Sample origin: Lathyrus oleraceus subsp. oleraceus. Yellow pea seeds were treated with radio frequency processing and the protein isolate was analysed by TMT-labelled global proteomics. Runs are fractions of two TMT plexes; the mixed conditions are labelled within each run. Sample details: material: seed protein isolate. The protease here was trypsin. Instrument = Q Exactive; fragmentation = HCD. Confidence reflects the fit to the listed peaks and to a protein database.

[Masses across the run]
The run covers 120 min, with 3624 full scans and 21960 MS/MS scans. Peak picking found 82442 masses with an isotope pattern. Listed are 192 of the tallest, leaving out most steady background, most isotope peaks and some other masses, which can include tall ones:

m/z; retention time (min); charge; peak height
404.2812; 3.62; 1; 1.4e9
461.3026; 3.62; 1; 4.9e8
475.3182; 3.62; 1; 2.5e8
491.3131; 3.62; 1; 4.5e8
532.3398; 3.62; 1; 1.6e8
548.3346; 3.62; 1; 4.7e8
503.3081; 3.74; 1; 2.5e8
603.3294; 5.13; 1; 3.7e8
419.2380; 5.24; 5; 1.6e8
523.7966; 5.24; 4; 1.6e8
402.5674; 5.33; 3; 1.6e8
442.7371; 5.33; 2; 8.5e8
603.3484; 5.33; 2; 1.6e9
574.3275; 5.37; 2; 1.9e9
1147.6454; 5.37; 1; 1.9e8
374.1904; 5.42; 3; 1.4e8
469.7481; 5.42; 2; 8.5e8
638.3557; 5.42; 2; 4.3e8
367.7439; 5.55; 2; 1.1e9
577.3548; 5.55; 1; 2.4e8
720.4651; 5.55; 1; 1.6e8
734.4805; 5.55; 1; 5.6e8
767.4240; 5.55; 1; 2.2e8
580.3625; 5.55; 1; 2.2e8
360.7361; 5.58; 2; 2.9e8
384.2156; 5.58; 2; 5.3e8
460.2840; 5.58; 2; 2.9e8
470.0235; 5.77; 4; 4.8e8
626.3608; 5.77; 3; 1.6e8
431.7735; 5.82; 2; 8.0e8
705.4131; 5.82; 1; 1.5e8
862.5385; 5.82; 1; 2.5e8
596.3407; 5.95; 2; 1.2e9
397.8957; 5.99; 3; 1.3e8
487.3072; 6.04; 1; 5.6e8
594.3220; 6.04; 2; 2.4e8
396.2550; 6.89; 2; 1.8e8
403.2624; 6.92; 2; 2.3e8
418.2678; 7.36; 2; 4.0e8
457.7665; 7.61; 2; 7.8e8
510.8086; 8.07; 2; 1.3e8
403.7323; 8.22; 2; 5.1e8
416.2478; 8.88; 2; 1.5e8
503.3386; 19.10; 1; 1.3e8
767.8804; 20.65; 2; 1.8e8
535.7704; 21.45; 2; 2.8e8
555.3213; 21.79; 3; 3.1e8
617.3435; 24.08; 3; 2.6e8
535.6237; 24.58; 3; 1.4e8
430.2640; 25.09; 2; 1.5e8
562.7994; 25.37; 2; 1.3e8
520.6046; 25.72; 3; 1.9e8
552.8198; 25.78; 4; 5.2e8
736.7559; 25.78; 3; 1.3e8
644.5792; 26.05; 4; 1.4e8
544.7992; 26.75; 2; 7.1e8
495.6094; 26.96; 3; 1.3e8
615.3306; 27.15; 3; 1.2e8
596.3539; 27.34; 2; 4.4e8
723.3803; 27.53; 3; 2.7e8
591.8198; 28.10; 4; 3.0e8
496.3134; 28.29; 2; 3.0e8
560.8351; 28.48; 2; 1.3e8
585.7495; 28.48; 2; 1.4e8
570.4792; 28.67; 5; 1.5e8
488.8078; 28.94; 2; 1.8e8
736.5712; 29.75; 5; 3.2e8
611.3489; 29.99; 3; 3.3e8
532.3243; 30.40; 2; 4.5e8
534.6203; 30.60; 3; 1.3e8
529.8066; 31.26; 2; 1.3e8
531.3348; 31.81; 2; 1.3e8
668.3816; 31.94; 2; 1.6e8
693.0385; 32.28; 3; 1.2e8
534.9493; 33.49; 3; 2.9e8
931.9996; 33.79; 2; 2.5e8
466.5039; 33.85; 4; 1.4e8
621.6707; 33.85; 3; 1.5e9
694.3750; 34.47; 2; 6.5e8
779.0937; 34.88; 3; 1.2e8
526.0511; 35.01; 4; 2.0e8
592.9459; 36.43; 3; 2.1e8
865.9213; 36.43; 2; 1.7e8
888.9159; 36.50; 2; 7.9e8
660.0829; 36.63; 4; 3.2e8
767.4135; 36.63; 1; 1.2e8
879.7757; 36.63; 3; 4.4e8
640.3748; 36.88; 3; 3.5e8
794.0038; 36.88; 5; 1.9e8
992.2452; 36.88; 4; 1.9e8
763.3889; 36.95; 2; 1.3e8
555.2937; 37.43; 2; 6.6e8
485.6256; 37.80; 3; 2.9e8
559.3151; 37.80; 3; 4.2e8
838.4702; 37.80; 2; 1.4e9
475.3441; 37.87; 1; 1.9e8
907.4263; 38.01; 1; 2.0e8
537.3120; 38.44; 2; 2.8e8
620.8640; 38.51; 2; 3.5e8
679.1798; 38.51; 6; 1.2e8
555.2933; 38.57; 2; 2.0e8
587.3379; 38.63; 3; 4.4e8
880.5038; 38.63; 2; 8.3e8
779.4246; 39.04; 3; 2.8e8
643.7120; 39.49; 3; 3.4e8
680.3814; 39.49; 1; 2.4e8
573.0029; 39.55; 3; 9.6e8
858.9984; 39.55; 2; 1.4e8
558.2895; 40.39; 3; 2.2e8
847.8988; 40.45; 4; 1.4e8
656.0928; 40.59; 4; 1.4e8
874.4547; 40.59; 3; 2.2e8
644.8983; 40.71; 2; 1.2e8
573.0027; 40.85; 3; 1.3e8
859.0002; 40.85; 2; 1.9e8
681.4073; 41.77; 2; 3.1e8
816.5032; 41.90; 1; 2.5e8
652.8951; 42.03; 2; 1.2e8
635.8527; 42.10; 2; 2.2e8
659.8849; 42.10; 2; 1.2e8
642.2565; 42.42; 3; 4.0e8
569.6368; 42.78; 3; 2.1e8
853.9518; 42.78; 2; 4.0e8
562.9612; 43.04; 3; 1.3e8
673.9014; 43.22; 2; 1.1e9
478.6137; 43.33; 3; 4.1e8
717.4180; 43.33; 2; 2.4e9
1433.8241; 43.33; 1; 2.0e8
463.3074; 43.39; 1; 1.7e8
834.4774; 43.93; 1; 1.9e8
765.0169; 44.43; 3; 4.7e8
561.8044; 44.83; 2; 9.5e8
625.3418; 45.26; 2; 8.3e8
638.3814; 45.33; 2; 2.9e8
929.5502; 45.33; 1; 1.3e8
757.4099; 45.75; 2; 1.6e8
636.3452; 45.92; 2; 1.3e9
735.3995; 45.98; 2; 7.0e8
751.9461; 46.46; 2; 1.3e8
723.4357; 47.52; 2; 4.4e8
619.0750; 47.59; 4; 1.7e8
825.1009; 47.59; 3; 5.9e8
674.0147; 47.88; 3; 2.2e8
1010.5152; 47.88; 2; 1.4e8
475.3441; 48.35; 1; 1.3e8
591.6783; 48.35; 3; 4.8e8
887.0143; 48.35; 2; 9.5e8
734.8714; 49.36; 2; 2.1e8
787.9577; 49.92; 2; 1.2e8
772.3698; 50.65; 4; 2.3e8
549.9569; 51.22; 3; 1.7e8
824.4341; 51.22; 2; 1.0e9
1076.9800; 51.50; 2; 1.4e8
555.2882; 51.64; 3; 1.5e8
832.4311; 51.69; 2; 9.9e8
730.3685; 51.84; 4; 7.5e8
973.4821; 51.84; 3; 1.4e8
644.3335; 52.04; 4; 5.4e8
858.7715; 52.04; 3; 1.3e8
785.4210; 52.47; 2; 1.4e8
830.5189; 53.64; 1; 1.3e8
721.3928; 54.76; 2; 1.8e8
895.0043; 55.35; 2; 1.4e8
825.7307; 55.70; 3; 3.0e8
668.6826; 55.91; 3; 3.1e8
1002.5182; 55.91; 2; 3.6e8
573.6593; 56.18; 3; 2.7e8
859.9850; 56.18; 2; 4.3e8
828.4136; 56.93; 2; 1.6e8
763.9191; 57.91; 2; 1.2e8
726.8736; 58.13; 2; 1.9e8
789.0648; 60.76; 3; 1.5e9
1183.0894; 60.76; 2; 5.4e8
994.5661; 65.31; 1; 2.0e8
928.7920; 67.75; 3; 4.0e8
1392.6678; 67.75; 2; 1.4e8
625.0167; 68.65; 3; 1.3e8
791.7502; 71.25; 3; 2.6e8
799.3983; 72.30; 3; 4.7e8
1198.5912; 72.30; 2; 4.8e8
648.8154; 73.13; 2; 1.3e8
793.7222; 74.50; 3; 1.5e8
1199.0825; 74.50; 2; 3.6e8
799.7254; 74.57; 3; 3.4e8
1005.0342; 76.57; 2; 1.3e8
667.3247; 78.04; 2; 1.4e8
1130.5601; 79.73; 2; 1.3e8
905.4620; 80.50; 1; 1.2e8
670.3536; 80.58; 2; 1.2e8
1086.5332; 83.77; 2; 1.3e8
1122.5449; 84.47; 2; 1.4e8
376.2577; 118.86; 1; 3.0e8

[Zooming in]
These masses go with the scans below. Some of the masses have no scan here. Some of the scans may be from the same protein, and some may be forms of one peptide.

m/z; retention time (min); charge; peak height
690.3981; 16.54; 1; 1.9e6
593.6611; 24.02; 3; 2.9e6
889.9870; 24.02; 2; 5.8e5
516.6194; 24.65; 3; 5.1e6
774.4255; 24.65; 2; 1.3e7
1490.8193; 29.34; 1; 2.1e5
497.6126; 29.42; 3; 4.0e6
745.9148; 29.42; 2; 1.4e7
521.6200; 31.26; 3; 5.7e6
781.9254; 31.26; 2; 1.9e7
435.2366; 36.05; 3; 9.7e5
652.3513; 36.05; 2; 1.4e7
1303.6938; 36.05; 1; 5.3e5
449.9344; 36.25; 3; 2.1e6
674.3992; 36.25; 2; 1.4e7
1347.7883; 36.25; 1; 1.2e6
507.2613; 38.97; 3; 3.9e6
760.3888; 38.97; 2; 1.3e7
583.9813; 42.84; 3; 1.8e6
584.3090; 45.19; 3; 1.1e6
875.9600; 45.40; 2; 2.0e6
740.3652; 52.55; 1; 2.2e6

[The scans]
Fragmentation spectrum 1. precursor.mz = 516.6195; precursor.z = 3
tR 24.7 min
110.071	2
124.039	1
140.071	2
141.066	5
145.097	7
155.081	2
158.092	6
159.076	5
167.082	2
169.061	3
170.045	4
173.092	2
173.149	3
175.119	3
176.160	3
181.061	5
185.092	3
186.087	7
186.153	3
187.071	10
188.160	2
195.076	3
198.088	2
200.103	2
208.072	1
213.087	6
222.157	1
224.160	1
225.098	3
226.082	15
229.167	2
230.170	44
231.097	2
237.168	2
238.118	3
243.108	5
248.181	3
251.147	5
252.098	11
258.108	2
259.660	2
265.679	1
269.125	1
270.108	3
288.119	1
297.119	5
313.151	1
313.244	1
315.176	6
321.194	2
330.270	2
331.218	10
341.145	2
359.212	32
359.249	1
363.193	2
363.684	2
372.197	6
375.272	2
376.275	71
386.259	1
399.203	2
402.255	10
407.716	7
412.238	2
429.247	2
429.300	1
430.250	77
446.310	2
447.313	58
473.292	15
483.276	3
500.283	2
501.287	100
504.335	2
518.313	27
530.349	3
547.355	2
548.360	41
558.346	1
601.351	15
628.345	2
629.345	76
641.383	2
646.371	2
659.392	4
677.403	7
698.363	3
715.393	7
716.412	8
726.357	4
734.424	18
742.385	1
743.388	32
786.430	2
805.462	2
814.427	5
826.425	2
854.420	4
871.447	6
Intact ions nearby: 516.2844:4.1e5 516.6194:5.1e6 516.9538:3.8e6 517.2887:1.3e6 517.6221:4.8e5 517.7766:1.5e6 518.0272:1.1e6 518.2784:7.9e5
Annotation:
y(1) +K[+229.1629] 376.28
y(2) +A 447.31
y(2)++ 224.16
y(3) +T 548.36
y(4) +E 677.40
y(5) +G 734.42
y(6) +A 805.46
b(1) +[+229.1629]-E 359.21
b(2) +A 430.25
b(3) +A 501.29
b(4) +Q 629.35
b(5) +N 743.39
b(6) +A 814.43
b(7) +G 871.45
y(1)-NH3 359.25
y(2)-H2O 429.30
y(3)-H2O 530.35
y(3)-H2O++ 265.68
y(4)-H2O 659.39
y(5)-H2O 716.41
b(2)-H2O 412.24
b(3)-H2O 483.28
b(5)-NH3 726.36
b(7)-NH3 854.42
a(1) 331.22
a(2) 402.26
a(3) 473.29
a(4) 601.35
a(5) 715.39
a(6) 786.43
TA-CO internal 145.10
TA-H2O internal 155.08
NA-CO internal 158.09
GE-CO internal 159.08
GE-H2O internal 169.06
TA internal 173.09
NA internal 186.09
GE internal 187.07
AQ internal 200.10
ET-H2O internal 213.09
ET internal 231.10
QN internal 243.11
AGE internal 258.11
GET-H2O internal 270.11
GET internal 288.12
whole tag 230.17
Candidate: [+229.1629]-EAAQNAGETAK[+229.1629] (almost certain, 99%)

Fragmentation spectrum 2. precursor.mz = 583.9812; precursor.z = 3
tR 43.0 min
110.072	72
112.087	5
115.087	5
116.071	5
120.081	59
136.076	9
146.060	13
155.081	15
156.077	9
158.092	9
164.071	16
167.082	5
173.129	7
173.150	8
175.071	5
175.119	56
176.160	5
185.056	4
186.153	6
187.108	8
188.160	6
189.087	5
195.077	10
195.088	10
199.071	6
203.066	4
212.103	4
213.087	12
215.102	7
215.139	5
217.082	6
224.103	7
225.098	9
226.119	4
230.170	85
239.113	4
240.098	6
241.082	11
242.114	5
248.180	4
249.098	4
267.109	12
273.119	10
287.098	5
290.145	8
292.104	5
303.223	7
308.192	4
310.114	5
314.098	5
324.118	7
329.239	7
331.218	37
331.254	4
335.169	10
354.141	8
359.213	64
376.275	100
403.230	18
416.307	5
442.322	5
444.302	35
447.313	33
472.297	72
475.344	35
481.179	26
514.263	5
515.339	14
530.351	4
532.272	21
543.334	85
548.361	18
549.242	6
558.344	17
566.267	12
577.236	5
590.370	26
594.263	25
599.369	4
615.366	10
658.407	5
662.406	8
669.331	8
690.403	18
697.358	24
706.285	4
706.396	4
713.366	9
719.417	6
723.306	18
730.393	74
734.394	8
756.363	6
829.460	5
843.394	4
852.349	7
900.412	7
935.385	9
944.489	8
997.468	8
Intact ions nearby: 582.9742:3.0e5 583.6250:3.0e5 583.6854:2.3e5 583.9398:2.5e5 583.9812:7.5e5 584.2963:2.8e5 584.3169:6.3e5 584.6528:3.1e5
Annotation:
y(1) +K[+229.1629] 376.28
y(2) +V 475.34
y(3) +D 590.37
y(4) +E 719.42
b(1) +[+229.1629]-T 331.22
b(2) +L 444.30
b(3) +N 558.34
b(4) +G 615.37
b(5) +D 730.39
b(6) +V 829.46
b(7) +D 944.49
b(5)-NH3 713.37
a(1) 303.22
a(2) 416.31
a(3) 530.35
NGD internal 287.10
whole tag 230.17
Candidate: [+229.1629]-TLNGDVDSEDVK[+229.1629] (almost certain, 99%)

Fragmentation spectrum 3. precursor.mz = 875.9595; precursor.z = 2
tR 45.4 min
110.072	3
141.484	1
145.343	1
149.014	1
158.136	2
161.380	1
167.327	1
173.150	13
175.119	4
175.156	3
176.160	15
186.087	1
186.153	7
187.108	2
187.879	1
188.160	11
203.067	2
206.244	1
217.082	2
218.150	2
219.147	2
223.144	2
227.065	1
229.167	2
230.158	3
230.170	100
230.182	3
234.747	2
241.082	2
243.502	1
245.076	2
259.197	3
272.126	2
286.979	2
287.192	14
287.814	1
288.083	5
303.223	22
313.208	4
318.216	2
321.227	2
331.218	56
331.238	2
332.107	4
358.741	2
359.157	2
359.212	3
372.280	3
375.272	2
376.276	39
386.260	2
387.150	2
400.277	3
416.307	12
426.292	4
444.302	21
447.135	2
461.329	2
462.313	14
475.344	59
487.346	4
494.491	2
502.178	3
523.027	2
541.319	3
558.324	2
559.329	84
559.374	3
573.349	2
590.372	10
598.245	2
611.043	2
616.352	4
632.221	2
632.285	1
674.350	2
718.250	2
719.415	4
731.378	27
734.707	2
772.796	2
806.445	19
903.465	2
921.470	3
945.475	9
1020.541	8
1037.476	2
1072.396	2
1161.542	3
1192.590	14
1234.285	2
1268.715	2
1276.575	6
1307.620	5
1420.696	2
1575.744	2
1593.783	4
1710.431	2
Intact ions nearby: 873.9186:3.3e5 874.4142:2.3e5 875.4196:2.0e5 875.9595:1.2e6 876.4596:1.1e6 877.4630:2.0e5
Relative to scan 2, the neutral mass is about 0.98 Da heavier. The peaks in common include that scan's b(1), b(2), y(1), y(2), y(3) and y(4). Shifted by that mass: that scan's b(3) to 559.33, b(4) to 616.35, b(5) to 731.38, b(7) to 945.48.
Annotation:
y(1) +K[+229.1629] 376.28
y(2) +V 475.34
y(3) +D 590.37
y(4) +E 719.42
y(5) +S 806.45
y(6) +D 921.47
y(7) +V 1020.54
y(9) +GD 1192.59
y(10) +N[+0.9840] 1307.62
y(11) +L 1420.70
b(1) +[+229.1629]-T 331.22
b(2) +L 444.30
b(3) +N[+0.9840] 559.33
b(4) +G 616.35
b(5) +D 731.38
b(7) +VD 945.48
b(9) +SE 1161.54
b(10) +D 1276.58
y(3)-NH3 573.35
y(6)-H2O 903.47
b(2)-H2O 426.29
b(3)-H2O 541.32
a(1) 303.22
a(2) 416.31
DS internal 203.07
SE internal 217.08
ED-H2O internal 227.07
ED internal 245.08
GDV internal 272.13
N[+0.9840]GD internal 288.08
DSE internal 332.11
N[+0.9840]GDV internal 387.15
DSED internal 447.14
whole tag 230.17
Candidate: [+229.1629]-TLN[+0.9840]GDVDSEDVK[+229.1629] (almost certain, 99%)

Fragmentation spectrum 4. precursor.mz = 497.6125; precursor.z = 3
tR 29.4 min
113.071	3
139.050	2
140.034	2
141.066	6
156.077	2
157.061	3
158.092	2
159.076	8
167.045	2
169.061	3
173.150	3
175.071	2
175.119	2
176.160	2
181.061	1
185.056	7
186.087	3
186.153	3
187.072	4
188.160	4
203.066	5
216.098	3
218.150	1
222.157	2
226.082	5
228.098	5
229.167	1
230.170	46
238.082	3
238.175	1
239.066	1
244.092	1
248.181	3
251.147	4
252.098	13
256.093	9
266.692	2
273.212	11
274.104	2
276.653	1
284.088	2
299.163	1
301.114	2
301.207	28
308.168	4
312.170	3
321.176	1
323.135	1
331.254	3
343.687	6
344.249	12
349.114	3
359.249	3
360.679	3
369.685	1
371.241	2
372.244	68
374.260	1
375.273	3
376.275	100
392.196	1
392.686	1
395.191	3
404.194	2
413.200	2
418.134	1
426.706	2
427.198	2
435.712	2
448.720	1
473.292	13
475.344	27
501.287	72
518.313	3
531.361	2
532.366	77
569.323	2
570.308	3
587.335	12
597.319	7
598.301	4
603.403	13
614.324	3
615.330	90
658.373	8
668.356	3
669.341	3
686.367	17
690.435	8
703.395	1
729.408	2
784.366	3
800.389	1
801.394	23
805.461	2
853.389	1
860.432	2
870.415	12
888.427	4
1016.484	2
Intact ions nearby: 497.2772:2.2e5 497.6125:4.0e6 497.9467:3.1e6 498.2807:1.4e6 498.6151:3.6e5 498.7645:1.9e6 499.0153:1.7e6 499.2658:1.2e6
Annotation:
y(1) +K[+229.1629] 376.28
y(2) +V 475.34
y(2)++ 238.18
y(3) +G 532.37
y(4) +A 603.40
y(5) +S 690.44
y(6) +D 805.46
b(1) +[+229.1629]-A 301.21
b(2) +A 372.24
b(3) +E 501.29
b(4) +N 615.33
b(5) +A 686.37
b(6) +D 801.39
b(7) +S 888.43
b(9) +AG 1016.48
y(1)-NH3 359.25
b(4)-H2O 597.32
b(4)-NH3 598.30
b(5)-H2O 668.36
b(5)-NH3 669.34
b(6)-NH3 784.37
b(7)-H2O 870.42
a(1) 273.21
a(2) 344.25
a(3) 473.29
a(4) 587.34
a(5) 658.37
a(7) 860.43
SA-H2O internal 141.07
NA-CO internal 158.09
SA internal 159.08
DS-CO internal 175.07
DS-H2O internal 185.06
NA internal 186.09
AD internal 187.07
DS internal 203.07
SAG internal 216.10
EN-H2O internal 226.08
EN internal 244.09
ADS-H2O internal 256.09
ADS internal 274.10
NAD internal 301.11
whole tag 230.17
Candidate: [+229.1629]-AAENADSAGVK[+229.1629] (almost certain, 99%)

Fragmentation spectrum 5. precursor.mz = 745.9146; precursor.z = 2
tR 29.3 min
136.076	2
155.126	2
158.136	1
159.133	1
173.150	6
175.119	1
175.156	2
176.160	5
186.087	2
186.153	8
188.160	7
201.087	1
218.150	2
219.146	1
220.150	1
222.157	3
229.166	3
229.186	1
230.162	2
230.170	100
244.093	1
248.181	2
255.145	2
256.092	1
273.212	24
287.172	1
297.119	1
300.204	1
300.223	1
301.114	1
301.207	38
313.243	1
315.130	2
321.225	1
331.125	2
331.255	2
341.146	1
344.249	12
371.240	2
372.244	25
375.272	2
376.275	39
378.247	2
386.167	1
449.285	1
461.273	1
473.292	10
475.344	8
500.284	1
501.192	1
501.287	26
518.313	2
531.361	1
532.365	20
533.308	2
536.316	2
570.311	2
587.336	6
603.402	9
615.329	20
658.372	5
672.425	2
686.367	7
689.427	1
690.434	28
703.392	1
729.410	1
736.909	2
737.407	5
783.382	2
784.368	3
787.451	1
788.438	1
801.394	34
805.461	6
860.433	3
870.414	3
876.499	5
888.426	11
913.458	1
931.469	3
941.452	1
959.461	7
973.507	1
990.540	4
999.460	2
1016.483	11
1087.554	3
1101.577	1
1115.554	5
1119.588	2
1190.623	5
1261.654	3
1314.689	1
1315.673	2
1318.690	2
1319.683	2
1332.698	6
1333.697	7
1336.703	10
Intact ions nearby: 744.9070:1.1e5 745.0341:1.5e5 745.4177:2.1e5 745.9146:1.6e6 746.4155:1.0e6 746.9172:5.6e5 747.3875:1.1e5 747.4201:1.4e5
The same neutral mass as scan 4, in a different charge state and at about the same time. The peaks in common include scan 4's b(7), b(9), y(1), y(2), y(3), y(4), y(5) and y(6).
Annotation:
y(1) +K[+229.1629] 376.28
y(2) +V 475.34
y(3) +G 532.37
y(4) +A 603.40
y(5) +S 690.43
y(6) +D 805.46
y(7) +A 876.50
y(8) +N 990.54
y(9) +E 1119.59
y(10) +A 1190.62
b(1) +[+229.1629]-A 301.21
b(2) +A 372.24
b(3) +E 501.29
b(4) +N 615.33
b(5) +A 686.37
b(6) +D 801.39
b(7) +S 888.43
b(8) +A 959.46
b(9) +G 1016.48
b(10) +V 1115.55
y(5)-H2O 672.43
y(6)-H2O 787.45
y(6)-NH3 788.44
y(8)-NH3 973.51
y(9)-H2O 1101.58
b(6)-H2O 783.38
b(6)-NH3 784.37
b(7)-H2O 870.41
b(8)-H2O 941.45
b(9)-NH3 999.46
a(1) 273.21
a(2) 344.25
a(3) 473.29
a(4) 587.34
a(5) 658.37
a(7) 860.43
a(8) 931.47
a(10) 1087.55
precursor-H2O++ 736.91
precursor-NH3++ 737.41
NA internal 186.09
AE internal 201.09
EN internal 244.09
AEN-H2O internal 297.12
NAD internal 301.11
AEN internal 315.13
DSAG internal 331.13
AENA internal 386.17
whole tag 230.17
Candidate: [+229.1629]-AAENADSAGVK[+229.1629] (almost certain, 99%)

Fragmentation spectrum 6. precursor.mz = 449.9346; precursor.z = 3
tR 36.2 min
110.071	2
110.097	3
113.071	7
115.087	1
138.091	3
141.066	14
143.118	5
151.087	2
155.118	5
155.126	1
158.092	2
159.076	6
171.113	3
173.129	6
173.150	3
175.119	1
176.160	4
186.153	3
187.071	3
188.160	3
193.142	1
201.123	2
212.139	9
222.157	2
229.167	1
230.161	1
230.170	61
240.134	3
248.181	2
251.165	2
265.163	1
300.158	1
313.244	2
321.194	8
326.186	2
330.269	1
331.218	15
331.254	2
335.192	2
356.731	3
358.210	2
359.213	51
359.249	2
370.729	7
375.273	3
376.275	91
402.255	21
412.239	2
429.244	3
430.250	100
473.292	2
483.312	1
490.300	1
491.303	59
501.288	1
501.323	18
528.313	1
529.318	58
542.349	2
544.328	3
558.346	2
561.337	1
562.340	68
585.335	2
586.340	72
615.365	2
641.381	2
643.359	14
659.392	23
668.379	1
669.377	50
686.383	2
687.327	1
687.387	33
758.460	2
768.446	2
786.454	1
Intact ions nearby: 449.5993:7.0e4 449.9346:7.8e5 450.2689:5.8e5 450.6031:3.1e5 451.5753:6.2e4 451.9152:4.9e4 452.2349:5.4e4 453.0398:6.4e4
Annotation:
y(1) +K[+229.1629] 376.28
y(2) +D 491.30
y(3) +A 562.34
b(1) +[+229.1629]-E 359.21
b(2) +A 430.25
b(3) +V 529.32
b(4) +G 586.34
b(5) +T 687.39
b(6) +V 786.45
y(1)-NH3 359.25
y(2)-H2O 473.29
y(3)-H2O 544.33
b(2)-H2O 412.24
b(5)-H2O 669.38
b(6)-H2O 768.45
a(1) 331.22
a(2) 402.26
a(3) 501.32
a(4) 558.35
a(5) 659.39
a(6) 758.46
GT-H2O internal 141.07
AV-CO internal 143.12
GT internal 159.08
AV internal 171.11
TV-CO internal 173.13
AD internal 187.07
TV internal 201.12
whole tag 230.17
Candidate: [+229.1629]-EAVGTVADK[+229.1629] (almost certain, 99%)

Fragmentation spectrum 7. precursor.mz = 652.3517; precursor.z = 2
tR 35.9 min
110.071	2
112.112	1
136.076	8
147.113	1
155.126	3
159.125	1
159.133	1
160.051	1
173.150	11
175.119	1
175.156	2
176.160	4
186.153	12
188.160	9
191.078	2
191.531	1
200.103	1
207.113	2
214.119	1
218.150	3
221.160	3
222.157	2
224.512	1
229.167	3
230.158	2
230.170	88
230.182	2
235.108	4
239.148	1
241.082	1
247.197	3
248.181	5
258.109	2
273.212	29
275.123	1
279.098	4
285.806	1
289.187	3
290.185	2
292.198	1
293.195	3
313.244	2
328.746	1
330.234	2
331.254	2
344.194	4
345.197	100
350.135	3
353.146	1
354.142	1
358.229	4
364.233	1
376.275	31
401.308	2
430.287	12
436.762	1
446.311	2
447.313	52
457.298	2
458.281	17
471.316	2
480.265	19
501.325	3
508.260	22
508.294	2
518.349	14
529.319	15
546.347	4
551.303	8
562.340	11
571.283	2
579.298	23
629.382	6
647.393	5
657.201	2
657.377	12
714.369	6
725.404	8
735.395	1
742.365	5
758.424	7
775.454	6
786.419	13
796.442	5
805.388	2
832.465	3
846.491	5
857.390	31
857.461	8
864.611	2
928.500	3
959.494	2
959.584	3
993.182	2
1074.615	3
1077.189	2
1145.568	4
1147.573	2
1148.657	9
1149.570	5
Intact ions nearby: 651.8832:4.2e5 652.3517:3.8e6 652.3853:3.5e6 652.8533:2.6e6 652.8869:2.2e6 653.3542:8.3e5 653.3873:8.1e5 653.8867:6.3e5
Annotation:
y(1) +K[+229.1629] 376.28
y(2) +A 447.31
y(3) +D 562.34
y(4) +Y 725.40
y(5) +A 796.44
b(1) +[+229.1629]-D 345.20
b(2) +Y 508.26
b(3) +A 579.30
b(4) +Y 742.37
b(5) +D 857.39
y(2)-NH3 430.29
a(2) 480.27
a(3) 551.30
a(4) 714.37
YA-CO internal 207.11
YA internal 235.11
YD internal 279.10
AYD internal 350.14
imm(Y) 136.08
whole tag 230.17
Candidate: [+229.1629]-DYAYDAK[+229.1629] (almost certain, 99%)
Further peaks fit a co-eluting peptide: [+229.1629]-DIAQEAAK[+229.1629]/2 at m/z 652.39, with b(2) 458.28, y(3) 518.35, b(3) 529.32, y(4) 647.39, b(4) 657.38, y(5) 775.45, b(5) 786.42, y(6) 846.49, b(6) 857.46, b(7) 928.50

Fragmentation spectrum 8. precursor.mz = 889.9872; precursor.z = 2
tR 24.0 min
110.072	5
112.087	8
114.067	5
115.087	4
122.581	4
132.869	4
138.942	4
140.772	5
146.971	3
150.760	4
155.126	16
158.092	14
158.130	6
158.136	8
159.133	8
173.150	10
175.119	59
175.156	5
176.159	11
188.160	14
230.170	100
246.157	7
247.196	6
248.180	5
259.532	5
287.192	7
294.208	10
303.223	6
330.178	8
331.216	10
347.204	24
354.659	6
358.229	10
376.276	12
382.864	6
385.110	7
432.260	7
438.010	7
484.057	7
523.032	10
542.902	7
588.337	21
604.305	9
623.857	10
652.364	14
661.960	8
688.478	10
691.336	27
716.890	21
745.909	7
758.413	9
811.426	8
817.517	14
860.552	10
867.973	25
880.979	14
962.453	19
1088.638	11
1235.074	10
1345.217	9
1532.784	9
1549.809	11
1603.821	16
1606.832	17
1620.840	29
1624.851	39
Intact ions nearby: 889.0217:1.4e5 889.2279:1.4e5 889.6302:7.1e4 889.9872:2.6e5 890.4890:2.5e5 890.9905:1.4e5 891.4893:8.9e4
Annotation:
y(1) +R 175.12
y(2) +A 246.16
y(3) +T 347.20
y(6) +AGE 604.31
y(7) +S 691.34
y(10) +AAE 962.45
b(1) +[+229.1629]-T 331.22
b(2) +K[+229.1629] 688.48
b(3) +E 817.52
b(6) +AAE 1088.64
b(7)++ +S 588.34
b(8)++ +A 623.86
b(9)++ +G 652.36
b(10)++ +E 716.89
y(1)-NH3 158.09
y(3)-NH3 330.18
b(11)-H2O++ 758.41
a(1) 303.22
precursor-H2O++ 880.98
imm(R-NH3) 112.09
whole tag 230.17
Candidate: [+229.1629]-TK[+229.1629]EAAESAGETAR (almost certain, 99%)

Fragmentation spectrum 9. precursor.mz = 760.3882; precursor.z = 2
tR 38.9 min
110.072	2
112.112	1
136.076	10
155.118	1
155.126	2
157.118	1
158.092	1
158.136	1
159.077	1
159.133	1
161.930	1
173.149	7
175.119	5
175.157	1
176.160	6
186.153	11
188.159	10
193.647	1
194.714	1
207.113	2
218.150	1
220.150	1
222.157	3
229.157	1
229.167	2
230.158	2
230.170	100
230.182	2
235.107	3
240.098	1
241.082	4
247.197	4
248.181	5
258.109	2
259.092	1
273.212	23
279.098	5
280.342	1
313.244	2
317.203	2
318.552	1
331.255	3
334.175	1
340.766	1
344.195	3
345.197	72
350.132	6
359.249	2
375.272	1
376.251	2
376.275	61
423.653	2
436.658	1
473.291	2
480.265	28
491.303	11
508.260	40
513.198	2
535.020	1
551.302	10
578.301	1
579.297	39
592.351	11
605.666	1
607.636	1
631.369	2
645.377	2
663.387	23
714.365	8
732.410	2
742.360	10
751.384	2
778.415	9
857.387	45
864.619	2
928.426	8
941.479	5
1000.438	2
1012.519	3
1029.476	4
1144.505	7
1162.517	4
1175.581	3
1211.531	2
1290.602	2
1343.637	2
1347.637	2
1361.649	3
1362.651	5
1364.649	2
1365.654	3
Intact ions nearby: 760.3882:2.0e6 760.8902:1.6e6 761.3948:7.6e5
Annotation:
y(1) +K[+229.1629] 376.28
y(2) +D 491.30
y(3) +T 592.35
y(4) +A 663.39
y(5) +D 778.42
y(6) +Y 941.48
y(7) +A 1012.52
y(8) +Y 1175.58
b(1) +[+229.1629]-D 345.20
b(2) +Y 508.26
b(3) +A 579.30
b(4) +Y 742.36
b(5) +D 857.39
b(6) +A 928.43
b(7) +T 1029.48
b(8) +D 1144.51
y(1)-NH3 359.25
y(2)-H2O 473.29
y(4)-H2O 645.38
a(1) 317.20
a(2) 480.27
a(3) 551.30
a(4) 714.37
precursor-H2O++ 751.38
YA-CO internal 207.11
YA internal 235.11
YD internal 279.10
AYD internal 350.13
YAYD internal 513.20
imm(Y) 136.08
whole tag 230.17
Candidate: [+229.1629]-DYAYDATDK[+229.1629] (almost certain, 99%)

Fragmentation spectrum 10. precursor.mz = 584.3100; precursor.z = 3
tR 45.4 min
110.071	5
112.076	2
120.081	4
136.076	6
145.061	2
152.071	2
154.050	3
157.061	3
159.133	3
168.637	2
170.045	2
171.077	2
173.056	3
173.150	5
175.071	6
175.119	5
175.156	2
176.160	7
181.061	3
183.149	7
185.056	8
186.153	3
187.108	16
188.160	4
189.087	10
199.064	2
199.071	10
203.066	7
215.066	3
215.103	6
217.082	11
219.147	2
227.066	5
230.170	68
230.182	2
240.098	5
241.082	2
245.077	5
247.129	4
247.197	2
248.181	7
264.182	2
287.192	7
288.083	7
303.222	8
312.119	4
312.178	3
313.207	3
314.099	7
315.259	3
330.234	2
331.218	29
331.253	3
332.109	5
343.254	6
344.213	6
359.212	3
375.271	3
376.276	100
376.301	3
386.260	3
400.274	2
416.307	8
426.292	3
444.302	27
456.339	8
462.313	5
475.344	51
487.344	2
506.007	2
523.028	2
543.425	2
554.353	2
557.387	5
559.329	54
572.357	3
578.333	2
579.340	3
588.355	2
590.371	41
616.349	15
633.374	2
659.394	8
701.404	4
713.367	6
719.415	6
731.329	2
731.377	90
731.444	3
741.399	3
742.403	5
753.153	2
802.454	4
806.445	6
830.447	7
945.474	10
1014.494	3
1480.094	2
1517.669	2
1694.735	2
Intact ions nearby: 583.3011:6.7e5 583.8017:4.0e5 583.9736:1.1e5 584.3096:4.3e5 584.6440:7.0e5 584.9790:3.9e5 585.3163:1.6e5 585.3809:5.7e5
The same neutral mass as scan 3, in a different charge state and at about the same time. Shared peaks include scan 3's b(4), b(5), b(7), y(1), y(2), y(3), y(4) and y(5).
Annotation:
y(1) +K[+229.1629] 376.28
y(2) +V 475.34
y(3) +D 590.37
y(4) +E 719.42
y(5) +S 806.45
b(1) +[+229.1629]-T 331.22
b(2) +L 444.30
b(3) +N[+0.9840] 559.33
b(4) +G 616.35
b(5) +D 731.38
b(6) +V 830.45
b(7) +D 945.47
y(3)-H2O 572.36
y(4)-H2O 701.40
b(2)-H2O 426.29
b(5)-H2O 713.37
b(8)-H2O 1014.49
a(1) 303.22
a(2) 416.31
a(4) 588.36
a(6) 802.45
N[+0.9840]G-CO internal 145.06
N[+0.9840]G internal 173.06
DS-CO internal 175.07
DS-H2O internal 185.06
DV-CO internal 187.11
SE-CO internal 189.09
SE-H2O internal 199.07
DS internal 203.07
DV internal 215.10
SE internal 217.08
ED-H2O internal 227.07
ED internal 245.08
N[+0.9840]GD internal 288.08
DSE-H2O internal 314.10
DSE internal 332.11
whole tag 230.17
Candidate: [+229.1629]-TLN[+0.9840]GDVDSEDVK[+229.1629] (almost certain, 99%)

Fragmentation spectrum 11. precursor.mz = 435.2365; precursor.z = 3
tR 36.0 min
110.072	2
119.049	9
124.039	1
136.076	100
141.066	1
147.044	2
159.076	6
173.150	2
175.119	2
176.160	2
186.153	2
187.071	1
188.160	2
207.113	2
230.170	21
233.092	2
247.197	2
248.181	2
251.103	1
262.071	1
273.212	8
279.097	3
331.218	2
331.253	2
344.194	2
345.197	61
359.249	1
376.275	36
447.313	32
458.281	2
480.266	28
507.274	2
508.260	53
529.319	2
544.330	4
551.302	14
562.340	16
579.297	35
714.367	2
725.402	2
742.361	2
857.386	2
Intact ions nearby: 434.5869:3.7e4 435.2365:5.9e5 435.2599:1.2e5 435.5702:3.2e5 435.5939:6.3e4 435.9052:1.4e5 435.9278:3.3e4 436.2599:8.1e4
The same neutral mass as scan 7, in a different charge state and at about the same time. Recurring here: that scan's b(2), b(3), b(4), b(5), y(1), y(2), y(3) and y(4).
Annotation:
y(1) +K[+229.1629] 376.28
y(2) +A 447.31
y(3) +D 562.34
y(4) +Y 725.40
b(1) +[+229.1629]-D 345.20
b(2) +Y 508.26
b(3) +A 579.30
b(4) +Y 742.36
b(5) +D 857.39
y(1)-NH3 359.25
y(3)-H2O 544.33
a(2) 480.27
a(3) 551.30
a(4) 714.37
DA-CO internal 159.08
DA internal 187.07
YD-CO internal 251.10
YD internal 279.10
imm(Y) 136.08
whole tag 230.17
Candidate: [+229.1629]-DYAYDAK[+229.1629] (almost certain, 99%)

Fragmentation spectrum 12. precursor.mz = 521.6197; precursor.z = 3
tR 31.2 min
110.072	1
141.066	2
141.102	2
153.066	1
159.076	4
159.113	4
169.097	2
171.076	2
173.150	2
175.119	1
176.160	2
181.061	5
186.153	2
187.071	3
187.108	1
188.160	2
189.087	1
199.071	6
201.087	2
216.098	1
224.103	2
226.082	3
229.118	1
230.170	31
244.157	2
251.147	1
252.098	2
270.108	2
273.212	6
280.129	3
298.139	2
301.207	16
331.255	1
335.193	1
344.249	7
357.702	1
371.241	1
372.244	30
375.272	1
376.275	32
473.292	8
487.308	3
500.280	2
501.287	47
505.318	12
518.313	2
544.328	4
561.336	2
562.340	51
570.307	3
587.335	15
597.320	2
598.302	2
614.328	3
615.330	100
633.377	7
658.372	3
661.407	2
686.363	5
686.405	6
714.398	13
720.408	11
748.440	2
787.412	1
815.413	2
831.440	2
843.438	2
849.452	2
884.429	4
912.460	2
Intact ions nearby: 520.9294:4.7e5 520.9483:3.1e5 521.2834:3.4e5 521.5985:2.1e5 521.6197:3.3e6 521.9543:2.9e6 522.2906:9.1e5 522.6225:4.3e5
Annotation:
y(1) +K[+229.1629] 376.28
y(2) +E 505.32
y(3) +G 562.34
y(4) +A 633.38
y(5) +S 720.41
y(6) +E 849.45
b(1) +[+229.1629]-A 301.21
b(2) +A 372.24
b(3) +E 501.29
b(4) +N 615.33
b(5) +V 714.40
b(6) +E 843.44
y(2)-H2O 487.31
y(2)-H2O++ 244.16
y(3)-H2O 544.33
y(6)-H2O 831.44
b(4)-H2O 597.32
b(4)-NH3 598.30
b(7)-H2O 912.46
a(1) 273.21
a(2) 344.25
a(3) 473.29
a(4) 587.34
a(5) 686.41
SA-H2O internal 141.07
SA internal 159.08
GE internal 187.07
AE internal 201.09
SAG internal 216.10
VE internal 229.12
whole tag 230.17
Candidate: [+229.1629]-AAENVESAGEK[+229.1629] (almost certain, 99%)

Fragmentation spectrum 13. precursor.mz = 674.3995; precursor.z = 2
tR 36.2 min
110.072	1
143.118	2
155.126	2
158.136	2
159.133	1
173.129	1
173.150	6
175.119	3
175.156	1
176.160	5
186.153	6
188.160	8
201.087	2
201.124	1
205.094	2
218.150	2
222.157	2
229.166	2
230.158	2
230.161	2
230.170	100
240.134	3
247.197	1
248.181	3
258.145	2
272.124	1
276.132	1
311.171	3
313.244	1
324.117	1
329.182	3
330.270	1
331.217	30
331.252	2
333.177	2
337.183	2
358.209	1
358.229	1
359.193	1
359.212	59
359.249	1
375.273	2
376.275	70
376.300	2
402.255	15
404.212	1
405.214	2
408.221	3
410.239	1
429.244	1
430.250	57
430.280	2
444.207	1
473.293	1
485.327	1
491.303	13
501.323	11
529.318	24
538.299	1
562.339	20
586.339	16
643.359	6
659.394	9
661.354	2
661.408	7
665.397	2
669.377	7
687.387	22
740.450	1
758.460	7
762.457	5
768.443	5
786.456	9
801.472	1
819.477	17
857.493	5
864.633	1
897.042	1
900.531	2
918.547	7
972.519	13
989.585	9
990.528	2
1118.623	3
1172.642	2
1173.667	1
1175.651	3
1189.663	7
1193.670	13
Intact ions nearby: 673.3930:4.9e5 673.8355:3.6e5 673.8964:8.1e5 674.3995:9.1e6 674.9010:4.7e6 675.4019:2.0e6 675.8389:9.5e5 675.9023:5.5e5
The same neutral mass as scan 6, in a different charge state and at about the same time. The peaks in common include scan 6's b(2), b(3), b(4), b(5), b(6), y(1), y(2) and y(3).
Annotation:
y(1) +K[+229.1629] 376.28
y(2) +D 491.30
y(3) +A 562.34
y(4) +V 661.41
y(5) +T 762.46
y(6) +G 819.48
y(6)++ 410.24
y(7) +V 918.55
y(8) +A 989.59
b(1) +[+229.1629]-E 359.21
b(2) +A 430.25
b(3) +V 529.32
b(4) +G 586.34
b(5) +T 687.39
b(6) +V 786.46
b(7) +A 857.49
b(8) +D 972.52
y(1)-NH3 359.25
y(2)-H2O 473.29
y(6)-H2O 801.47
y(7)-H2O 900.53
b(5)-H2O 669.38
b(6)-H2O 768.44
a(1) 331.22
a(2) 402.26
a(3) 501.32
a(5) 659.39
a(6) 758.46
precursor-H2O++ 665.40
TV-CO internal 173.13
TV internal 201.12
VGT-H2O internal 240.13
VGT internal 258.15
AVGT internal 329.18
whole tag 230.17
Candidate: [+229.1629]-EAVGTVADK[+229.1629] (almost certain, 99%)

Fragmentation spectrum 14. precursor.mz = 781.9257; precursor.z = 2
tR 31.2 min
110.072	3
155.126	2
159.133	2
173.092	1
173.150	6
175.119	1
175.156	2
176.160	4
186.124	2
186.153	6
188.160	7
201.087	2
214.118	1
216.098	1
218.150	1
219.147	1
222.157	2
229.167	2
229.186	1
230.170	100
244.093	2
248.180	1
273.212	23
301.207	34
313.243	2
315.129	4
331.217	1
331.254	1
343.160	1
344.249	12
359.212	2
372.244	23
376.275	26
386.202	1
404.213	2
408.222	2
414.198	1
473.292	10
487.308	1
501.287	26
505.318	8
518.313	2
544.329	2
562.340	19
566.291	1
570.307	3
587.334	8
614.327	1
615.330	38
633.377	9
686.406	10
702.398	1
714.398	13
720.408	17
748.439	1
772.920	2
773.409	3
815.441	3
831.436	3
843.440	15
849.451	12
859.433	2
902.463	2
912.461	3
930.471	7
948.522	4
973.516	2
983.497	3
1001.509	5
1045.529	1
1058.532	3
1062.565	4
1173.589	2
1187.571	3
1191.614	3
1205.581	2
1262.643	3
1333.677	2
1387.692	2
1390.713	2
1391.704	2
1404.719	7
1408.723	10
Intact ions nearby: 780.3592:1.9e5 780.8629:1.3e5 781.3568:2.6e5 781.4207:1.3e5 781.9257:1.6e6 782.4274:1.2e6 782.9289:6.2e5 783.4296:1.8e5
Same neutral mass as scan 12, at another charge and at about the same time. Shared peaks include scan 12's b(5), b(6), y(1), y(2), y(3), y(4), y(5) and y(6).
Annotation:
y(1) +K[+229.1629] 376.28
y(2) +E 505.32
y(3) +G 562.34
y(4) +A 633.38
y(5) +S 720.41
y(6) +E 849.45
y(7) +V 948.52
y(8) +N 1062.57
y(9) +E 1191.61
y(10) +A 1262.64
b(1) +[+229.1629]-A 301.21
b(2) +A 372.24
b(3) +E 501.29
b(4) +N 615.33
b(5) +V 714.40
b(6) +E 843.44
b(7) +S 930.47
b(8) +A 1001.51
b(9) +G 1058.53
b(10) +E 1187.57
y(2)-H2O 487.31
y(3)-H2O 544.33
y(5)-H2O 702.40
y(6)-H2O 831.44
y(8)-NH3 1045.53
y(9)-H2O 1173.59
b(7)-H2O 912.46
b(8)-H2O 983.50
a(1) 273.21
a(2) 344.25
a(3) 473.29
a(4) 587.33
a(5) 686.41
a(6) 815.44
a(8) 973.52
precursor-H2O++ 772.92
precursor-NH3++ 773.41
AE-CO internal 173.09
NV-CO internal 186.12
AE internal 201.09
NV internal 214.12
SAG internal 216.10
EN internal 244.09
AEN internal 315.13
ENV internal 343.16
AENV internal 414.20
whole tag 230.17
Candidate: [+229.1629]-AAENVESAGEK[+229.1629] (almost certain, 99%)

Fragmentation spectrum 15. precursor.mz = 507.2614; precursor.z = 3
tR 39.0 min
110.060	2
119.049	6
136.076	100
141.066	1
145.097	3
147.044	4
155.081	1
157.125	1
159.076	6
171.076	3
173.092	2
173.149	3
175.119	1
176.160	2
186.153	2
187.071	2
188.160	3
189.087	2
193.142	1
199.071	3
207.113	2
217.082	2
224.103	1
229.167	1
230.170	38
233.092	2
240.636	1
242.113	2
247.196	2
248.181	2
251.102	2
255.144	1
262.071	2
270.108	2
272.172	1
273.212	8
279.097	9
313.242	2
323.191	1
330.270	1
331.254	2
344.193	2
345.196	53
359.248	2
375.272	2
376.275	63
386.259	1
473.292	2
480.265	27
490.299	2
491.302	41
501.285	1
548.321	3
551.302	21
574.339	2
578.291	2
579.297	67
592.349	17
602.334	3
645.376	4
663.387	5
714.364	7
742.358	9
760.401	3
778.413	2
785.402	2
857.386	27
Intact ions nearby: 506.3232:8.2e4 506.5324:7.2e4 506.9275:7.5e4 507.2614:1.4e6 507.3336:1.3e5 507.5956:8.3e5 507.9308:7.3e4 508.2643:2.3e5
The same neutral mass as scan 9, in a different charge state and at about the same time. Shared peaks include that scan's b(3), b(4), b(5), y(1), y(2), y(3), y(4) and y(5).
Annotation:
y(1) +K[+229.1629] 376.28
y(2) +D 491.30
y(3) +T 592.35
y(4) +A 663.39
y(5) +D 778.41
b(1) +[+229.1629]-D 345.20
b(3) +YA 579.30
b(4) +Y 742.36
b(5) +D 857.39
y(1)-NH3 359.25
y(2)-H2O 473.29
y(3)-H2O 574.34
y(4)-H2O 645.38
y(4)-H2O++ 323.19
y(5)-H2O 760.40
a(2) 480.27
a(3) 551.30
a(4) 714.36
AT-CO internal 145.10
AT-H2O internal 155.08
DA-CO internal 159.08
AT internal 173.09
DA internal 187.07
TD-CO internal 189.09
TD-H2O internal 199.07
TD internal 217.08
YD-CO internal 251.10
YD internal 279.10
imm(Y) 136.08
whole tag 230.17
Candidate: [+229.1629]-DYAYDATDK[+229.1629] (almost certain, 99%)

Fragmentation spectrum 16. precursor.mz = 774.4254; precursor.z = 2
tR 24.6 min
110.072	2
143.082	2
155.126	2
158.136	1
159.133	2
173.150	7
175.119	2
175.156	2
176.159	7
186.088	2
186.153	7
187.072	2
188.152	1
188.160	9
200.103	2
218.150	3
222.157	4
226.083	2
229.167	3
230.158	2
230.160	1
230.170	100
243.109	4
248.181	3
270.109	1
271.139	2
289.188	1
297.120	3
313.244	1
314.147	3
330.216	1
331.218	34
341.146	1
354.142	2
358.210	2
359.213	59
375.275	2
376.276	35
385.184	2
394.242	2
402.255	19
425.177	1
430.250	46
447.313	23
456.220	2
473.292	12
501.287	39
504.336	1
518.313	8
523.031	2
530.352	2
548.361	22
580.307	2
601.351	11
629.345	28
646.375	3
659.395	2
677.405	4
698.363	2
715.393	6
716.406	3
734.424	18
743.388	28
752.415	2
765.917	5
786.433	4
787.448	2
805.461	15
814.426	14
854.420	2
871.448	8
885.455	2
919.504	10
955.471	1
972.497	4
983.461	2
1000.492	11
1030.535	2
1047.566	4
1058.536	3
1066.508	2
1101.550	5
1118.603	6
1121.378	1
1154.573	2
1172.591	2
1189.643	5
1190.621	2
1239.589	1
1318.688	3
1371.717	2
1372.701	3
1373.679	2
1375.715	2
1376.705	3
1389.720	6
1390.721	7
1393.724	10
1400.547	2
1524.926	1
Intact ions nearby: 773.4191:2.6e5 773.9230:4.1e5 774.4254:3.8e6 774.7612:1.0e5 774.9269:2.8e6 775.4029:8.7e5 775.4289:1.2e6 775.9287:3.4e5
The same neutral mass as scan 1, at another charge and at about the same time. Shared peaks include scan 1's b(6), b(7), y(1), y(2), y(3), y(4), y(5) and y(6).
Annotation:
y(1) +K[+229.1629] 376.28
y(2) +A 447.31
y(3) +T 548.36
y(4) +E 677.41
y(5) +G 734.42
y(6) +A 805.46
y(7) +N 919.50
y(8) +Q 1047.57
y(9) +A 1118.60
y(10) +A 1189.64
b(1) +[+229.1629]-E 359.21
b(2) +A 430.25
b(3) +A 501.29
b(4) +Q 629.35
b(5) +N 743.39
b(6) +A 814.43
b(7) +G 871.45
b(8) +E 1000.49
y(3)-H2O 530.35
y(4)-H2O 659.40
y(6)-H2O 787.45
y(8)-NH3 1030.54
b(7)-NH3 854.42
b(8)-NH3 983.46
b(10)-H2O 1154.57
a(1) 331.22
a(2) 402.26
a(3) 473.29
a(4) 601.35
a(5) 715.39
a(6) 786.43
a(8) 972.50
precursor-NH3++ 765.92
AA internal 143.08
NA internal 186.09
GE internal 187.07
AQ internal 200.10
QN internal 243.11
AAQ internal 271.14
AQN internal 314.15
AAQN internal 385.18
whole tag 230.17
Candidate: [+229.1629]-EAAQNAGETAK[+229.1629] (almost certain, 99%)

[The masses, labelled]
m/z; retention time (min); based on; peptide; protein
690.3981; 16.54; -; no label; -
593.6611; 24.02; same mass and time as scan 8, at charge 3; [+229.1629]-TK[+229.1629]EAAESAGETAR; Uncharacterized protein (A0A9D5BQR4)
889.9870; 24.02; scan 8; [+229.1629]-TK[+229.1629]EAAESAGETAR; Uncharacterized protein (A0A9D5BQR4)
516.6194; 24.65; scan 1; [+229.1629]-EAAQNAGETAK[+229.1629]; Uncharacterized protein (A0A9D5BQR4)
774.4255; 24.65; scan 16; [+229.1629]-EAAQNAGETAK[+229.1629]; Uncharacterized protein (A0A9D5BQR4)
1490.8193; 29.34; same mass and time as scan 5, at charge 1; [+229.1629]-AAENADSAGVK[+229.1629]; Uncharacterized protein (A0A9D5BQR4)
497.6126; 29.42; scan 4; [+229.1629]-AAENADSAGVK[+229.1629]; Uncharacterized protein (A0A9D5BQR4)
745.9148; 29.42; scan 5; [+229.1629]-AAENADSAGVK[+229.1629]; Uncharacterized protein (A0A9D5BQR4)
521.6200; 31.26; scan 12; [+229.1629]-AAENVESAGEK[+229.1629]; Uncharacterized protein (A0A9D5BQR4)
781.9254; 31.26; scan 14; [+229.1629]-AAENVESAGEK[+229.1629]; Uncharacterized protein (A0A9D5BQR4)
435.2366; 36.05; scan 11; [+229.1629]-DYAYDAK[+229.1629]; Uncharacterized protein (A0A9D5BQR4)
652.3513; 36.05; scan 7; [+229.1629]-DYAYDAK[+229.1629]; Uncharacterized protein (A0A9D5BQR4)
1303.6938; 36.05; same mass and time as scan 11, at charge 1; [+229.1629]-DYAYDAK[+229.1629]; Uncharacterized protein (A0A9D5BQR4)
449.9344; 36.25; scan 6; [+229.1629]-EAVGTVADK[+229.1629]; Uncharacterized protein (A0A9D5BQR4)
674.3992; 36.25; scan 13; [+229.1629]-EAVGTVADK[+229.1629]; Uncharacterized protein (A0A9D5BQR4)
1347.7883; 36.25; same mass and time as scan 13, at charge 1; [+229.1629]-EAVGTVADK[+229.1629]; Uncharacterized protein (A0A9D5BQR4)
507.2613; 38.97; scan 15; [+229.1629]-DYAYDATDK[+229.1629]; Uncharacterized protein (A0A9D5BQR4)
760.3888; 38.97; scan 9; [+229.1629]-DYAYDATDK[+229.1629]; Uncharacterized protein (A0A9D5BQR4)
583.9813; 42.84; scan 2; [+229.1629]-TLNGDVDSEDVK[+229.1629]; Uncharacterized protein (A0A9D5BQR4)
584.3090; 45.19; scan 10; [+229.1629]-TLN[+0.9840]GDVDSEDVK[+229.1629]; Uncharacterized protein (A0A9D5BQR4)
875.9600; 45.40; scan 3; [+229.1629]-TLN[+0.9840]GDVDSEDVK[+229.1629]; Uncharacterized protein (A0A9D5BQR4)
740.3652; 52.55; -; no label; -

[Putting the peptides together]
- Scans 1, 2, 3, 4, 5, 6, 7, 8, 9, 10, 11, 12, 13, 14, 15 and 16: 8 peptides of Uncharacterized protein (KIW84_015425, A0A9D5BQR4). These scans cover residues 84-95, 112-122, 125-131, 141-151, 194-204, 214-235 and 238-246 of its 363 residues.